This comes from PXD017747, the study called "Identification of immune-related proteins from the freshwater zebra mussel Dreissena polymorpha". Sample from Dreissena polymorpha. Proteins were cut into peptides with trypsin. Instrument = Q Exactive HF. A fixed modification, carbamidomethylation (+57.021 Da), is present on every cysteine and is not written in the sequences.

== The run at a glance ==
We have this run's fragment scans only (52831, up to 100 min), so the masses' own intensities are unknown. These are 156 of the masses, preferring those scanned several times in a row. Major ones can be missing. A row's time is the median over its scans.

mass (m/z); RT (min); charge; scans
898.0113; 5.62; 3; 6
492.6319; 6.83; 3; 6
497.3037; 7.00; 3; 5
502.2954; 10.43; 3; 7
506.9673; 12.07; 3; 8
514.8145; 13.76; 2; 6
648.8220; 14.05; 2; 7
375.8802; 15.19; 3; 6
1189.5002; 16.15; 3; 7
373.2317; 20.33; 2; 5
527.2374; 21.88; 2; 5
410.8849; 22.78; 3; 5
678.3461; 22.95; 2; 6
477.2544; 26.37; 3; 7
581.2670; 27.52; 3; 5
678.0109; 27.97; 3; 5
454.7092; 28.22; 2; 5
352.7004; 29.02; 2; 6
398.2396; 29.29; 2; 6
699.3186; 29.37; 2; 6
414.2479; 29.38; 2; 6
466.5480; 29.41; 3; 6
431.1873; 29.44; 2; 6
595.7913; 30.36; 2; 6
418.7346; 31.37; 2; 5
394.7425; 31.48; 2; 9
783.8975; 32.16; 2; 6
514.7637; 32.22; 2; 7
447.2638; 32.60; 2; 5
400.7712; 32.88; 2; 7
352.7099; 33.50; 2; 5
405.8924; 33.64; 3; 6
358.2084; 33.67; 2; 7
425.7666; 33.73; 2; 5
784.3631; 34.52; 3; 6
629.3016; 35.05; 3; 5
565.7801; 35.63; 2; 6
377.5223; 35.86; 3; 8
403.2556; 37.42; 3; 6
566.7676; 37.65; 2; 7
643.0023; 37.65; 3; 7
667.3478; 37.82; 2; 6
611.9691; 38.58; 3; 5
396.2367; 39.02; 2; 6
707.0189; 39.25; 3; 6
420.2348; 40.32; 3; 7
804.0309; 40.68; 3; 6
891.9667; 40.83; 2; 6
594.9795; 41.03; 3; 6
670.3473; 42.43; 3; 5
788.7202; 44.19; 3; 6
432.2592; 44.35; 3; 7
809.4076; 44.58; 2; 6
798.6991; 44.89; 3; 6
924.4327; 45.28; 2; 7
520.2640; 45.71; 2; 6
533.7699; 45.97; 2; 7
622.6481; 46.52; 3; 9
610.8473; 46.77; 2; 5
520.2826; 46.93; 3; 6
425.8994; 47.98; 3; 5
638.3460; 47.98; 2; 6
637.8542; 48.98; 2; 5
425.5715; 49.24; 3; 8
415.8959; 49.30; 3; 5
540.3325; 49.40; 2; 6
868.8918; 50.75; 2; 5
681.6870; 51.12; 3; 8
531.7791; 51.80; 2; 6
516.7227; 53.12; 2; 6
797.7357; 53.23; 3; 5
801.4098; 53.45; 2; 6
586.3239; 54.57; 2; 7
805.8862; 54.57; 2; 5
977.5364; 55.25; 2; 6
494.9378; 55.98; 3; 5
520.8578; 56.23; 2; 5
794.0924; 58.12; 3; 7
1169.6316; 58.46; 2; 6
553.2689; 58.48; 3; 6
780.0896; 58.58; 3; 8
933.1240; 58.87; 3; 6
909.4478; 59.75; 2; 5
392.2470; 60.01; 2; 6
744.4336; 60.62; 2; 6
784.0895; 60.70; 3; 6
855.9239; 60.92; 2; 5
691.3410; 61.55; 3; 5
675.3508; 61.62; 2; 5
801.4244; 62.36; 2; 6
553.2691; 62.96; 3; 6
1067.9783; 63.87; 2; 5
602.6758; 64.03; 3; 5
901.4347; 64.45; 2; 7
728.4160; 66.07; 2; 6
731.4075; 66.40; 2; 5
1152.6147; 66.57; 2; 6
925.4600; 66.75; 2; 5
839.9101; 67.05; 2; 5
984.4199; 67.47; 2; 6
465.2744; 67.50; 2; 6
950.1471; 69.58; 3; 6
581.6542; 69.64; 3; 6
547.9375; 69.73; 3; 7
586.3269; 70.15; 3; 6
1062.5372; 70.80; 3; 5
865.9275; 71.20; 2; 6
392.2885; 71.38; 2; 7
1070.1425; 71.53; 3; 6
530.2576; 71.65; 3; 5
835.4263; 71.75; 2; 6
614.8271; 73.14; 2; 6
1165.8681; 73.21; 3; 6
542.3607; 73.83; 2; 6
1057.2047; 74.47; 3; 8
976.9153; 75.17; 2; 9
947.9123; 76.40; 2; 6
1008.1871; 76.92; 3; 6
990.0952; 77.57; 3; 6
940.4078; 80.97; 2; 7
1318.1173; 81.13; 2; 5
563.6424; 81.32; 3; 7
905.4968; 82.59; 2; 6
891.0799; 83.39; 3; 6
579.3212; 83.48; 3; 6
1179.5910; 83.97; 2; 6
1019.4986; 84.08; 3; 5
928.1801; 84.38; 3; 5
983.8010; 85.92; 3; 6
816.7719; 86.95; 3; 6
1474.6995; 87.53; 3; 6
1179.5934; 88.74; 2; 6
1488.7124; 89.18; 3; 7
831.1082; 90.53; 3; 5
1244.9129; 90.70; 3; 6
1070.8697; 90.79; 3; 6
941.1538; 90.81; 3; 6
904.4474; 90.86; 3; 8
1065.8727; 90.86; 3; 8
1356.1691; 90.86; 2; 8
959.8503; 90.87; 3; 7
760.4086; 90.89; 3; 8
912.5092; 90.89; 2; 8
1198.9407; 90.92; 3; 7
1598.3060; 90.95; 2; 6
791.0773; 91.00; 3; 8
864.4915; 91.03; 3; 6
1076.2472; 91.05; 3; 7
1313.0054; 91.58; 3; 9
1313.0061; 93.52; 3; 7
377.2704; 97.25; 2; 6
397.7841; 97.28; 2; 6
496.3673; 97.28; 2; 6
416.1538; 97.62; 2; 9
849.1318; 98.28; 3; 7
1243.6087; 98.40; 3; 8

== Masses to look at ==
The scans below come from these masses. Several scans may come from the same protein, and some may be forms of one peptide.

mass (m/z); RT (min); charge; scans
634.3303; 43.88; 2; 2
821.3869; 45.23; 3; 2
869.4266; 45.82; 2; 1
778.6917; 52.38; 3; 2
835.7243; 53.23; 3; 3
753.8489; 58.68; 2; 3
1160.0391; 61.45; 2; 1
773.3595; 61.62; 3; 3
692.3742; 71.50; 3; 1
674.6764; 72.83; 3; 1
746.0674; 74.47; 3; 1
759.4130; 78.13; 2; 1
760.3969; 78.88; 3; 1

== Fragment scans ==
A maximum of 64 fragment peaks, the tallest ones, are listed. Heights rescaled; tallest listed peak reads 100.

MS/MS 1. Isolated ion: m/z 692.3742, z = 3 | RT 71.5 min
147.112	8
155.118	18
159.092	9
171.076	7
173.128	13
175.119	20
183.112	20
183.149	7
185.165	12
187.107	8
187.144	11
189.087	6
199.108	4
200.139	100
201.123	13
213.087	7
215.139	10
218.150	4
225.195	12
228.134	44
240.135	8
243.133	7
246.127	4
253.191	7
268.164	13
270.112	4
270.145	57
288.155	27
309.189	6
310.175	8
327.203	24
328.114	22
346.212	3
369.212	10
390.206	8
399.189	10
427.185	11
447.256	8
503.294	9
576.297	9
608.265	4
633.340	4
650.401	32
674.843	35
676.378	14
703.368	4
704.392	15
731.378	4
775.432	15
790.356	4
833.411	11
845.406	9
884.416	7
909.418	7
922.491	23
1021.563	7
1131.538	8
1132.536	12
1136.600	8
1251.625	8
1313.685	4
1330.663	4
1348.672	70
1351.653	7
Matched peaks: y1 147.112 | int. TS-18 171.076 | int. SV 187.107 | int. TS 189.087 | a2 200.139 | y2-17 201.123 | int. PD 213.087 | y2 218.150 | b2 228.134 | int. VTS-18 270.145 | int. VTS 288.155 | b3-18 309.189 | b3-17 310.175 | b3 327.203 | int. PDD 328.114 | y3 346.212 | int. PDDV 427.185 | y4 447.256 | y5 576.297 | y12^2+ 674.843 | y6 704.392 | y13^2+ 731.378 | y7 775.432 | y8 922.491 | y9 1021.563 | y10 1136.600 | y11 1251.625 | y12-18 1330.663 | y12 1348.672
Best match: NLVTSVIPDDVFAKETQAK (very strong, 99%)
From: ACB domain-containing protein (DPMN_176864, A0A9D4IK08)

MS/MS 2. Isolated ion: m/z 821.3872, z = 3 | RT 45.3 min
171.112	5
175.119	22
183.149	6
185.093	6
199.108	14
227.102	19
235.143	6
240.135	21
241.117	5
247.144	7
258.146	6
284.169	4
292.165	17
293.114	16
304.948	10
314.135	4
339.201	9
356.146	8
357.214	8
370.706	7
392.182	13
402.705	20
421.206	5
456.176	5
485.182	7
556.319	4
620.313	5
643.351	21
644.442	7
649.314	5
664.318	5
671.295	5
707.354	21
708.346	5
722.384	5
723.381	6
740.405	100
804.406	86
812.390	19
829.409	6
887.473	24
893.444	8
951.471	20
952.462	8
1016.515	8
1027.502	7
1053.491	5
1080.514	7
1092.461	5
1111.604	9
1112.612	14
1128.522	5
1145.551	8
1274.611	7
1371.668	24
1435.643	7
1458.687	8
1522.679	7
Matched peaks: y1 175.119 | b2-18 240.135 | b2-17 241.117 | b2 258.146 | int. SPE 314.135 | b3-18 339.201 | int. PEE 356.146 | b3 357.214 | y7-64^2+ 370.706 | int. EVY 392.182 | y7^2+ 402.705 | int. EYK 421.206 | int. YEY 456.176 | y5-64 556.319 | y5 620.313 | y6-64 643.351 | b5 649.314 | y6 707.354 | y7-64 740.405 | y7 804.406 | b6 812.390 | y8-64 887.473 | y8 951.471 | y9-64 1016.515 | b8 1027.502 | y17^2+ 1053.491 | y9 1080.514 | y10-64 1145.551 | y12 1435.643 | y13-64 1458.687 | y13 1522.679
Best match: KEVYEYKSPEEEFPSGM(+15.99)LQR (very strong, 99%)
From: Rho GDP-dissociation inhibitor (DPMN_025019, A0A9D4LPZ7)

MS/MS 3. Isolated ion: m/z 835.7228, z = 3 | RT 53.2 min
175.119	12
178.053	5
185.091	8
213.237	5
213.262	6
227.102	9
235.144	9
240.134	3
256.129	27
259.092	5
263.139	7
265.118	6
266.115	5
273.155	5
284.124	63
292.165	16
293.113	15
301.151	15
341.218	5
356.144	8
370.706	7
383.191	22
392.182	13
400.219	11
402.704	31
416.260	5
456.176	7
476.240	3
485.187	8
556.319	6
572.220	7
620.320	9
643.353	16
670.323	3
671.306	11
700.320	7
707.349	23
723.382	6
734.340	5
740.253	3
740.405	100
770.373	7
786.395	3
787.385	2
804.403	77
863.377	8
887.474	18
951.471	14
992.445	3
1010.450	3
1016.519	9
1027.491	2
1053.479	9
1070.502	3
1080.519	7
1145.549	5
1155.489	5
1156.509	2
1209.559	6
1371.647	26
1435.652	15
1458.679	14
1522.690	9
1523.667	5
Relative to scan 2, the neutral mass is about 43.01 Da heavier. Shared peaks include that scan's y6, y7, y7^2+, y8, y9, y12, y13 and y17^2+. Shifted by that mass: scan 2's b2 to 301.151, b3 to 400.219, b8 to 1070.502.
Matched peaks: y1 175.119 | int. SP 185.091 | int. PE 227.102 | int. VY-28 235.144 | int. EE 259.092 | int. VY 263.139 | int. YE-28 265.118 | a2 273.155 | b2-17 284.124 | int. YK 292.165 | int. YE 293.113 | b2 301.151 | int. PEE 356.144 | y7-64^2+ 370.706 | b3-17 383.191 | int. EVY 392.182 | b3 400.219 | y7^2+ 402.704 | y3 416.260 | int. YEY 456.176 | y8^2+ 476.240 | int. PEEE 485.187 | y5-64 556.319 | y5 620.320 | y6-64 643.353 | y6 707.349 | y7-64 740.405 | y7-18 786.395 | y7-17 787.385 | y7 804.403 | y8-64 887.474 | y8 951.471 | y9-64 1016.519 | y17^2+ 1053.479 | b8 1070.502 | y9 1080.519 | y10 1209.559 | y12-64 1371.647 | y12 1435.652 | y13-64 1458.679 | y13 1522.690
Best match: K(+43.01)EVYEYKSPEEEFPSGM(+15.99)LQR (strong, 85%); or anything else (very weak, 15%)
From: Rho GDP-dissociation inhibitor (DPMN_025019, A0A9D4LPZ7)

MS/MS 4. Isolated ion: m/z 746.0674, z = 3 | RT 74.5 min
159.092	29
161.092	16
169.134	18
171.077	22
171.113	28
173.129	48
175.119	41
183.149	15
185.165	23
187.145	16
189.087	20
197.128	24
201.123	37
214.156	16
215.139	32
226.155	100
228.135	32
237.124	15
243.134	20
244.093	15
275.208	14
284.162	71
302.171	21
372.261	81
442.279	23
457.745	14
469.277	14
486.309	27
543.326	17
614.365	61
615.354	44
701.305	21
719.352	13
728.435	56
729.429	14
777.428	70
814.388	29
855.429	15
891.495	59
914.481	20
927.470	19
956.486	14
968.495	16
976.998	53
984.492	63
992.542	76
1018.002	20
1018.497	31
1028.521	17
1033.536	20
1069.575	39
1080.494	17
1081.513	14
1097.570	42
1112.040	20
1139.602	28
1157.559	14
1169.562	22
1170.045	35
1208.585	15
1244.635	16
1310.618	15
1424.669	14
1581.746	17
Matched peaks: imm. W 159.092 | b2 171.113 | y2 275.208 | y3 372.261 | y4-17 469.277 | y4 486.309 | y5 615.354 | y6 728.435 | y7 891.495 | y15-17^2+ 968.495 | y15^2+ 976.998 | b8 984.492 | y8 992.542 | y16^2+ 1033.536 | a9 1069.575 | b9 1097.570 | y9 1139.602 | b10 1244.635
Best match: GIIWDRENLFTYLENPKK (very strong, 99%)
From: Cytochrome c domain-containing protein (DPMN_149556, A0A9D4FHL8)

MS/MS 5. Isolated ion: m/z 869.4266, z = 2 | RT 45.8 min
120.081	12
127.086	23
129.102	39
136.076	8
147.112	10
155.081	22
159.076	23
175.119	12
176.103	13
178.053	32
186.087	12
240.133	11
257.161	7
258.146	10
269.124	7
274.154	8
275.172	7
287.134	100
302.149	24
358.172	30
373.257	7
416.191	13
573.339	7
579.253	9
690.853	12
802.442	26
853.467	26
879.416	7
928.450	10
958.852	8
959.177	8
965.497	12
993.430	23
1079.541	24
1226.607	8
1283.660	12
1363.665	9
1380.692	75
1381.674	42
Matched peaks: imm. F 120.081 | int. PG-28 127.086 | y1-18 129.102 | imm. Y 136.076 | y1 147.112 | int. PG 155.081 | b2 159.076 | int. GQ 186.087 | y2-18 257.161 | y2-17 258.146 | b3-18 269.124 | y2 275.172 | b3 287.134 | int. PGF 302.149 | b4 358.172 | int. PGFN 416.191 | y5 573.339 | int. PGFNY 579.253 | y12^2+ 690.853 | y7 802.442 | y8 965.497 | y9 1079.541 | y10 1226.607 | y11 1283.660 | y12-17 1363.665 | y12 1380.692
Best match: TGQAPGFNYTQANIQK (strong, 90%)
From: Cytochrome c domain-containing protein (DPMN_149556, A0A9D4FHL8)

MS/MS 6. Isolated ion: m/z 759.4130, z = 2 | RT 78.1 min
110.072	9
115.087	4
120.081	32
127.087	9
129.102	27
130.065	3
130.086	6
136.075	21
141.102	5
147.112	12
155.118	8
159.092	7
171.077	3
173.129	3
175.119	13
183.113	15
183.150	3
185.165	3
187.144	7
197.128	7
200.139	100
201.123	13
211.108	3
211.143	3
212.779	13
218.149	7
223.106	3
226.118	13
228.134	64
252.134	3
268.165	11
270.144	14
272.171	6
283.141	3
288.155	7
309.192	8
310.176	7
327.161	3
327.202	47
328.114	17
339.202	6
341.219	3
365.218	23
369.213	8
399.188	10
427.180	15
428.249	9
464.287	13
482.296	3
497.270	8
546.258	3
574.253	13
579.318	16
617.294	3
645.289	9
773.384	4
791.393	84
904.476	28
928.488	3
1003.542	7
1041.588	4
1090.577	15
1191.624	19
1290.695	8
Compared with scan 1, this peptide measures about 557.29 Da lighter. Shared peaks include scan 1's b2, b3, y1 and y2. Shifted by that mass: that scan's y10 to 579.318 (y5 here), y12 to 791.393 (y7 here).
Matched peaks: imm. F 120.081 | y1-18 129.102 | y1-17 130.086 | y1 147.112 | int. IP-28 183.150 | a2 200.139 | y2-17 201.123 | b2-17 211.108 | int. IP 211.143 | y2 218.149 | b2 228.134 | int. VTS-18 270.144 | int. VTS 288.155 | b3-18 309.192 | b3-17 310.176 | b3 327.202 | int. PDD 328.114 | y3 365.218 | int. PDDV 427.180 | b4 428.249 | y4 464.287 | b5-18 497.270 | int. PDDVF 574.253 | y5 579.318 | int. PDDVFA 645.289 | y7-18 773.384 | y7 791.393 | y8 904.476 | y9 1003.542 | y10 1090.577 | y11 1191.624 | y12 1290.695
Best match: NLVTSVIPDDVFAK (very strong, 99%)
From: ACB domain-containing protein (DPMN_176864, A0A9D4IK08)

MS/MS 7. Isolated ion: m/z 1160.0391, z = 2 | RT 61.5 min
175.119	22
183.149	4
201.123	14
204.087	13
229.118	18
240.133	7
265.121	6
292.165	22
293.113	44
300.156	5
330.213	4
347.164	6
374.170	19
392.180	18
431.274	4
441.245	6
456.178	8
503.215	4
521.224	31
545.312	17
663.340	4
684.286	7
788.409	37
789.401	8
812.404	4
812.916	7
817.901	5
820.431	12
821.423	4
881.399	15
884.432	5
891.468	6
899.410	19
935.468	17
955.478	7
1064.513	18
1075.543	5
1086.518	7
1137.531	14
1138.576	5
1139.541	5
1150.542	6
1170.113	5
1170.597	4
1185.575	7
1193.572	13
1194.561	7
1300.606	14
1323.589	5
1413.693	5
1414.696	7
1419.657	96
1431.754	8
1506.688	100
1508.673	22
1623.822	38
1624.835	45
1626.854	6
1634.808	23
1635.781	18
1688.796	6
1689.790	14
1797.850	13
Matched peaks: y1 175.119 | a2 201.123 | b2 229.118 | int. YE-28 265.121 | int. YK 292.165 | int. YE 293.113 | b3-18 374.170 | b3 392.180 | int. YEY 456.178 | b4-18 503.215 | b4 521.224 | b5 684.286 | y7 788.409 | y14^2+ 817.901 | b7-18 881.399 | b7 899.410 | y8 935.468 | y9 1064.513 | y18-17^2+ 1086.518 | parent-18^2+ 1150.542 | y10 1193.572 | y12 1419.657 | y13 1506.688 | y14 1634.808 | y15 1797.850
Best match: EVYEYKSPEEEFPSGMLQR as its M+1 isotope (very strong, 99%)
From: Rho GDP-dissociation inhibitor (DPMN_025019, A0A9D4LPZ7)

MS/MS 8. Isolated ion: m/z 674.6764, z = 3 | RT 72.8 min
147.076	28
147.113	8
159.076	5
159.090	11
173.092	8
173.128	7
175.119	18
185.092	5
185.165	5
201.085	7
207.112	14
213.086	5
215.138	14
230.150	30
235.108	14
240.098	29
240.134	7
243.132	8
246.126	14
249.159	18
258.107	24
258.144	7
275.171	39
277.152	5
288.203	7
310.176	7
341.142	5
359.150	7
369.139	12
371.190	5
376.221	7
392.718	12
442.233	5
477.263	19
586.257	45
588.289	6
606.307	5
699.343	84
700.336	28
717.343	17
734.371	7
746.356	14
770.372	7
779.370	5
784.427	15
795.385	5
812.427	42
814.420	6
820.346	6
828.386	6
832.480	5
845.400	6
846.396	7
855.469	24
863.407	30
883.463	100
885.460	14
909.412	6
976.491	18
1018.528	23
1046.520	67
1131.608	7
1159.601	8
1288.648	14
Matched peaks: y1 147.076 | int. AY-28 207.112 | int. LE-28 215.138 | int. TK 230.150 | int. AY 235.108 | int. EQ-18 240.098 | int. LE 243.132 | int. YL-28 249.159 | int. EQ 258.107 | y2-17 258.144 | y2 275.171 | int. YL 277.152 | int. LEQ 371.190 | y3 376.221 | b8^2+ 442.233 | y4 477.263 | b5 586.257 | y5-18 588.289 | y5 606.307 | b6 699.343 | b12-17^2+ 700.336 | y6-17 717.343 | y6 734.371 | a7 784.427 | b7-17 795.385 | b7 812.427 | y7-18 845.400 | y7-17 846.396 | a8 855.469 | y7 863.407 | b8 883.463 | y8 976.491 | a9 1018.528 | b9 1046.520 | a10 1131.608 | b10 1159.601 | b11 1288.648
Best match: NERADLIAYLEQETTKQ (very strong, 99%)
From: Cytochrome c domain-containing protein (DPMN_149556, A0A9D4FHL8)

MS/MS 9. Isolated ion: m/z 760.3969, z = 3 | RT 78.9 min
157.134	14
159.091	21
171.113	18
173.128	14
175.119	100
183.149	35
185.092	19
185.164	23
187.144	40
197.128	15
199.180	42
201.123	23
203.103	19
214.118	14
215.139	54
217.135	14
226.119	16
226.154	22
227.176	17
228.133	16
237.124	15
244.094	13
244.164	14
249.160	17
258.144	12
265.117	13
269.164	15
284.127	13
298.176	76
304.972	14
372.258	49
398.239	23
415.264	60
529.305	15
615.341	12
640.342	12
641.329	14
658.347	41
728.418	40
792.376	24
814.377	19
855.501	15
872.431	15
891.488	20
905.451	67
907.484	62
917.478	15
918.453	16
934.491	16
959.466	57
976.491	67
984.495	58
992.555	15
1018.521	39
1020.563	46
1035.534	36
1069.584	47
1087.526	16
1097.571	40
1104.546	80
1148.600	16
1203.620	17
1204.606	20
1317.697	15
Against scan 4, the neutral mass is about 42.99 Da heavier. Shared peaks include scan 4's b2, b8 and b9. Moved by the same mass: that scan's y4 to 529.305, y5 to 658.347, y7 to 934.491, y8 to 1035.534.
Matched peaks: imm. W 159.091 | b2 171.113 | y3-17 398.239 | y3 415.264 | y4 529.305 | y5-18 640.342 | y5-17 641.329 | y5 658.347 | y14^2+ 905.451 | y7-17 917.478 | y7 934.491 | b8 984.495 | y8-17 1018.521 | y8 1035.534 | b9 1097.571
Best match: GIIWDRENLFTYLENPK(+43.01)K (weak, 60%); or GIIWDRENLFTYLENPKK(+43.01) (very weak, 30%)
Same sequence; the site is what is uncertain.
From: Cytochrome c domain-containing protein (DPMN_149556, A0A9D4FHL8)

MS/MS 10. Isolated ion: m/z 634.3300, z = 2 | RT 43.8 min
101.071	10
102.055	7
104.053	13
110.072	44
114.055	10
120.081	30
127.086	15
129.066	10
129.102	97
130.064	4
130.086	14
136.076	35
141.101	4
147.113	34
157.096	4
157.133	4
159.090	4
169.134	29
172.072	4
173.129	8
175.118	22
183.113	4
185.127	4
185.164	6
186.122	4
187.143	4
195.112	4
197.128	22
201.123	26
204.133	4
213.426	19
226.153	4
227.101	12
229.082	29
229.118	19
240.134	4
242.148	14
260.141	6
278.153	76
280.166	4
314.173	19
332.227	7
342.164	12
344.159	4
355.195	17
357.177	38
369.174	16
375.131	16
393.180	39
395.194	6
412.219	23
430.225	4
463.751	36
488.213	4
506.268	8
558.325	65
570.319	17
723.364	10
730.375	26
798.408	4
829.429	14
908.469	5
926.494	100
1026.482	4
Matched peaks: imm. E 102.055 | b1 114.055 | y1-18 129.102 | y1-17 130.086 | y1 147.113 | y2-18 186.122 | y2 204.133 | b2 229.082 | a3 314.173 | y3 332.227 | b3 342.164 | int. PEK 355.195 | y7-17^2+ 357.177 | int. PVGD 369.174 | int. PEKG 412.219 | y9^2+ 463.751 | y5 558.325 | y7 730.375 | y9 926.494
Best match: (+42.01)-ADIPVGDPEKGK (very strong, 99%)
From: Cytochrome c domain-containing protein (DPMN_149556, A0A9D4FHL8)

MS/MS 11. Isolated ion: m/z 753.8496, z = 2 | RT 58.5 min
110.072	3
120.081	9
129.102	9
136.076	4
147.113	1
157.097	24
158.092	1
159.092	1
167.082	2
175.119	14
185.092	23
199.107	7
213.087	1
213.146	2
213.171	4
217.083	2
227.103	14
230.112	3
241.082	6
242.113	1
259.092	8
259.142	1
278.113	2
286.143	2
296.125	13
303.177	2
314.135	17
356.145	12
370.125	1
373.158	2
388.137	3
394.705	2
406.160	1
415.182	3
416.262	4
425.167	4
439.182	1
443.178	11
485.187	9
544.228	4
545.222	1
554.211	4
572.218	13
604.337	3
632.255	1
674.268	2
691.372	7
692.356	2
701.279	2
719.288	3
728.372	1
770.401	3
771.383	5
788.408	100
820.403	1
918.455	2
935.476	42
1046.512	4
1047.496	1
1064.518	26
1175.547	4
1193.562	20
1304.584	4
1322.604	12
Matched peaks: imm. F 120.081 | a2 157.097 | y1-17 158.092 | b2-18 167.082 | y1 175.119 | b2 185.092 | int. PE-28 199.107 | int. PE 227.103 | int. EE-18 241.082 | int. PSG 242.113 | int. EE 259.092 | a3 286.143 | b3-18 296.125 | y2 303.177 | b3 314.135 | int. PEE 356.145 | int. EEE-18 370.125 | int. EEE 388.137 | y7^2+ 394.705 | int. EEF 406.160 | a4 415.182 | y3 416.262 | b4-18 425.167 | b4 443.178 | int. PEEE 485.187 | a5 544.228 | b5-18 554.211 | b5 572.218 | int. PEEEF 632.255 | b6-18 701.279 | b6 719.288 | y7-18 770.401 | y7-17 771.383 | y7 788.408 | y8-17 918.455 | y8 935.476 | y9-18 1046.512 | y9-17 1047.496 | y9 1064.518 | y10-18 1175.547 | y10 1193.562 | y11-18 1304.584 | y11 1322.604
Best match: SPEEEFPSGMLQR (very strong, 99%)
From: Rho GDP-dissociation inhibitor (DPMN_025019, A0A9D4LPZ7)

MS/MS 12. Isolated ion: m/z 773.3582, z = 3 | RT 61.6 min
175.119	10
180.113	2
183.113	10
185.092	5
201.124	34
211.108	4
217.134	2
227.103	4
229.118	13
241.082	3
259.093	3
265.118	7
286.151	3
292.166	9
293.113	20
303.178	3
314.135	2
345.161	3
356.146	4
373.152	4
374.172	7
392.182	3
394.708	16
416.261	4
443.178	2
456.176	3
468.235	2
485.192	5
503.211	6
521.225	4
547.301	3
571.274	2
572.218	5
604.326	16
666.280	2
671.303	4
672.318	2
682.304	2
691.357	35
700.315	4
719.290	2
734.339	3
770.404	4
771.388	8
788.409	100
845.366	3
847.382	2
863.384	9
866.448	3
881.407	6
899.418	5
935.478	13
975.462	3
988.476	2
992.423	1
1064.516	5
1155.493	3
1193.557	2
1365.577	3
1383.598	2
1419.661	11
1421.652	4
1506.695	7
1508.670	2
Compared with scan 11, the neutral mass is about 811.37 Da heavier. Shared peaks include that scan's y1, y2, y3, y7, y7^2+, y8, y9 and y10. Shifted by that mass: scan 11's b5 to 1383.598 (b11 here).
Matched peaks: y1 175.119 | int. SP 185.092 | a2 201.124 | b2-18 211.108 | int. PE 227.103 | b2 229.118 | int. EE-18 241.082 | int. EE 259.093 | int. YE-28 265.118 | y2-17 286.151 | int. YK 292.166 | int. YE 293.113 | y2 303.178 | int. SPE 314.135 | int. PEE 356.146 | int. PSGM 373.152 | b3-18 374.172 | b3 392.182 | y7^2+ 394.708 | y3 416.261 | int. SPEE 443.178 | int. YEY 456.176 | int. PEEE 485.192 | b4-18 503.211 | b4 521.225 | y4 547.301 | y5 604.326 | b5-18 666.280 | y6 691.357 | y7-18 770.404 | y7-17 771.388 | y7 788.409 | b7-18 881.407 | b7 899.418 | y8 935.478 | y9 1064.516 | y10 1193.557 | b11-18 1365.577 | b11 1383.598 | y12 1419.661 | y13 1506.695
Best match: EVYEYKSPEEEFPSGMLQR (very strong, 99%)
From: Rho GDP-dissociation inhibitor (DPMN_025019, A0A9D4LPZ7)

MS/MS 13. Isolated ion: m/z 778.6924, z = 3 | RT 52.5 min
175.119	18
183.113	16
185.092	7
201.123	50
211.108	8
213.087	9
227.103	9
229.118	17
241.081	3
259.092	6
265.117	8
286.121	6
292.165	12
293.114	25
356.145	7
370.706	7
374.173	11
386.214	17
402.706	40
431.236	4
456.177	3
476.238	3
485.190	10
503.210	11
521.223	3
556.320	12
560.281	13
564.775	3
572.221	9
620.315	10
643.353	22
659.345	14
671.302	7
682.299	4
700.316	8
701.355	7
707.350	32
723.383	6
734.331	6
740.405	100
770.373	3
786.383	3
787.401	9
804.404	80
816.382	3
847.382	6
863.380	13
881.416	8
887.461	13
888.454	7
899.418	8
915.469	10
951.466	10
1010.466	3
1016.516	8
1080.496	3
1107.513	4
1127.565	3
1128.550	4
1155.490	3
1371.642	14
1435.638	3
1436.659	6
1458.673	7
Relative to scan 12, this peptide measures about 16.00 Da heavier. The peaks in common include that scan's b2, b4, b7 and y1. Moved by the same mass, divided by the ion's charge: that scan's y5 to 620.315, y6 to 707.350, y7 to 804.404, y7^2+ to 402.706, y8 to 951.466.
Matched peaks: y1 175.119 | int. SP 185.092 | a2 201.123 | b2-18 211.108 | int. PE 227.103 | b2 229.118 | int. EE-18 241.081 | int. EE 259.092 | int. YE-28 265.117 | int. YK 292.165 | int. YE 293.114 | int. PEE 356.145 | y7-64^2+ 370.706 | b3-18 374.173 | y7^2+ 402.706 | int. YEY 456.177 | y8^2+ 476.238 | int. PEEE 485.190 | b4-18 503.210 | b4 521.223 | y5-64 556.320 | y5 620.315 | y6-64 643.353 | y6 707.350 | y7-64 740.405 | y7-18 786.383 | y7 804.404 | b7-18 881.416 | b7 899.418 | y8 951.466 | y9-64 1016.516 | y9 1080.496 | b9-18 1107.513 | y12-64 1371.642 | y12 1435.638 | y13-64 1458.673
Best match: EVYEYKSPEEEFPSGM(+15.99)LQR (very strong, 99%)
From: Rho GDP-dissociation inhibitor (DPMN_025019, A0A9D4LPZ7)

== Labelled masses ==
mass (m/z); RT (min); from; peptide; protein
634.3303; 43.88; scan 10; (+42.01)-ADIPVGDPEKGK; Cytochrome c domain-containing protein (A0A9D4FHL8)
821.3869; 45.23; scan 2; KEVYEYKSPEEEFPSGM(+15.99)LQR; Rho GDP-dissociation inhibitor (A0A9D4LPZ7)
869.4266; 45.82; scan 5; TGQAPGFNYTQANIQK; Cytochrome c domain-containing protein (A0A9D4FHL8)
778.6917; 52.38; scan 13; EVYEYKSPEEEFPSGM(+15.99)LQR; Rho GDP-dissociation inhibitor (A0A9D4LPZ7)
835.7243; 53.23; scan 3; K(+43.01)EVYEYKSPEEEFPSGM(+15.99)LQR; Rho GDP-dissociation inhibitor (A0A9D4LPZ7)
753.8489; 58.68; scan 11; SPEEEFPSGMLQR; Rho GDP-dissociation inhibitor (A0A9D4LPZ7)
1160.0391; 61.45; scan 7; EVYEYKSPEEEFPSGMLQR as its M+1 isotope; Rho GDP-dissociation inhibitor (A0A9D4LPZ7)
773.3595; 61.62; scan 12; EVYEYKSPEEEFPSGMLQR; Rho GDP-dissociation inhibitor (A0A9D4LPZ7)
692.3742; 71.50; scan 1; NLVTSVIPDDVFAKETQAK; ACB domain-containing protein (A0A9D4IK08)
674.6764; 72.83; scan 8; NERADLIAYLEQETTKQ; Cytochrome c domain-containing protein (A0A9D4FHL8)
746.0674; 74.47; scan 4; GIIWDRENLFTYLENPKK; Cytochrome c domain-containing protein (A0A9D4FHL8)
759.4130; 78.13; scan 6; NLVTSVIPDDVFAK; ACB domain-containing protein (A0A9D4IK08)
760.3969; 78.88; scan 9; GIIWDRENLFTYLENPK(+43.01)K (site uncertain); Cytochrome c domain-containing protein (A0A9D4FHL8)

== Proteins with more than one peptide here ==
- Scans 1 and 6: 2 peptides of ACB domain-containing protein (DPMN_176864, A0A9D4IK08). These scans cover residues 309-327 of its 389 residues.
- Scans 2, 3, 7, 11, 12 and 13: 3 peptides of Rho GDP-dissociation inhibitor (DPMN_025019, A0A9D4LPZ7). These scans cover residues 9-28 of its 60 residues.
- Scans 4, 5, 8, 9 and 10: 4 peptides of Cytochrome c domain-containing protein (DPMN_149556, A0A9D4FHL8). These scans cover residues 2-13, 46-79 and 95-111 of its 111 residues.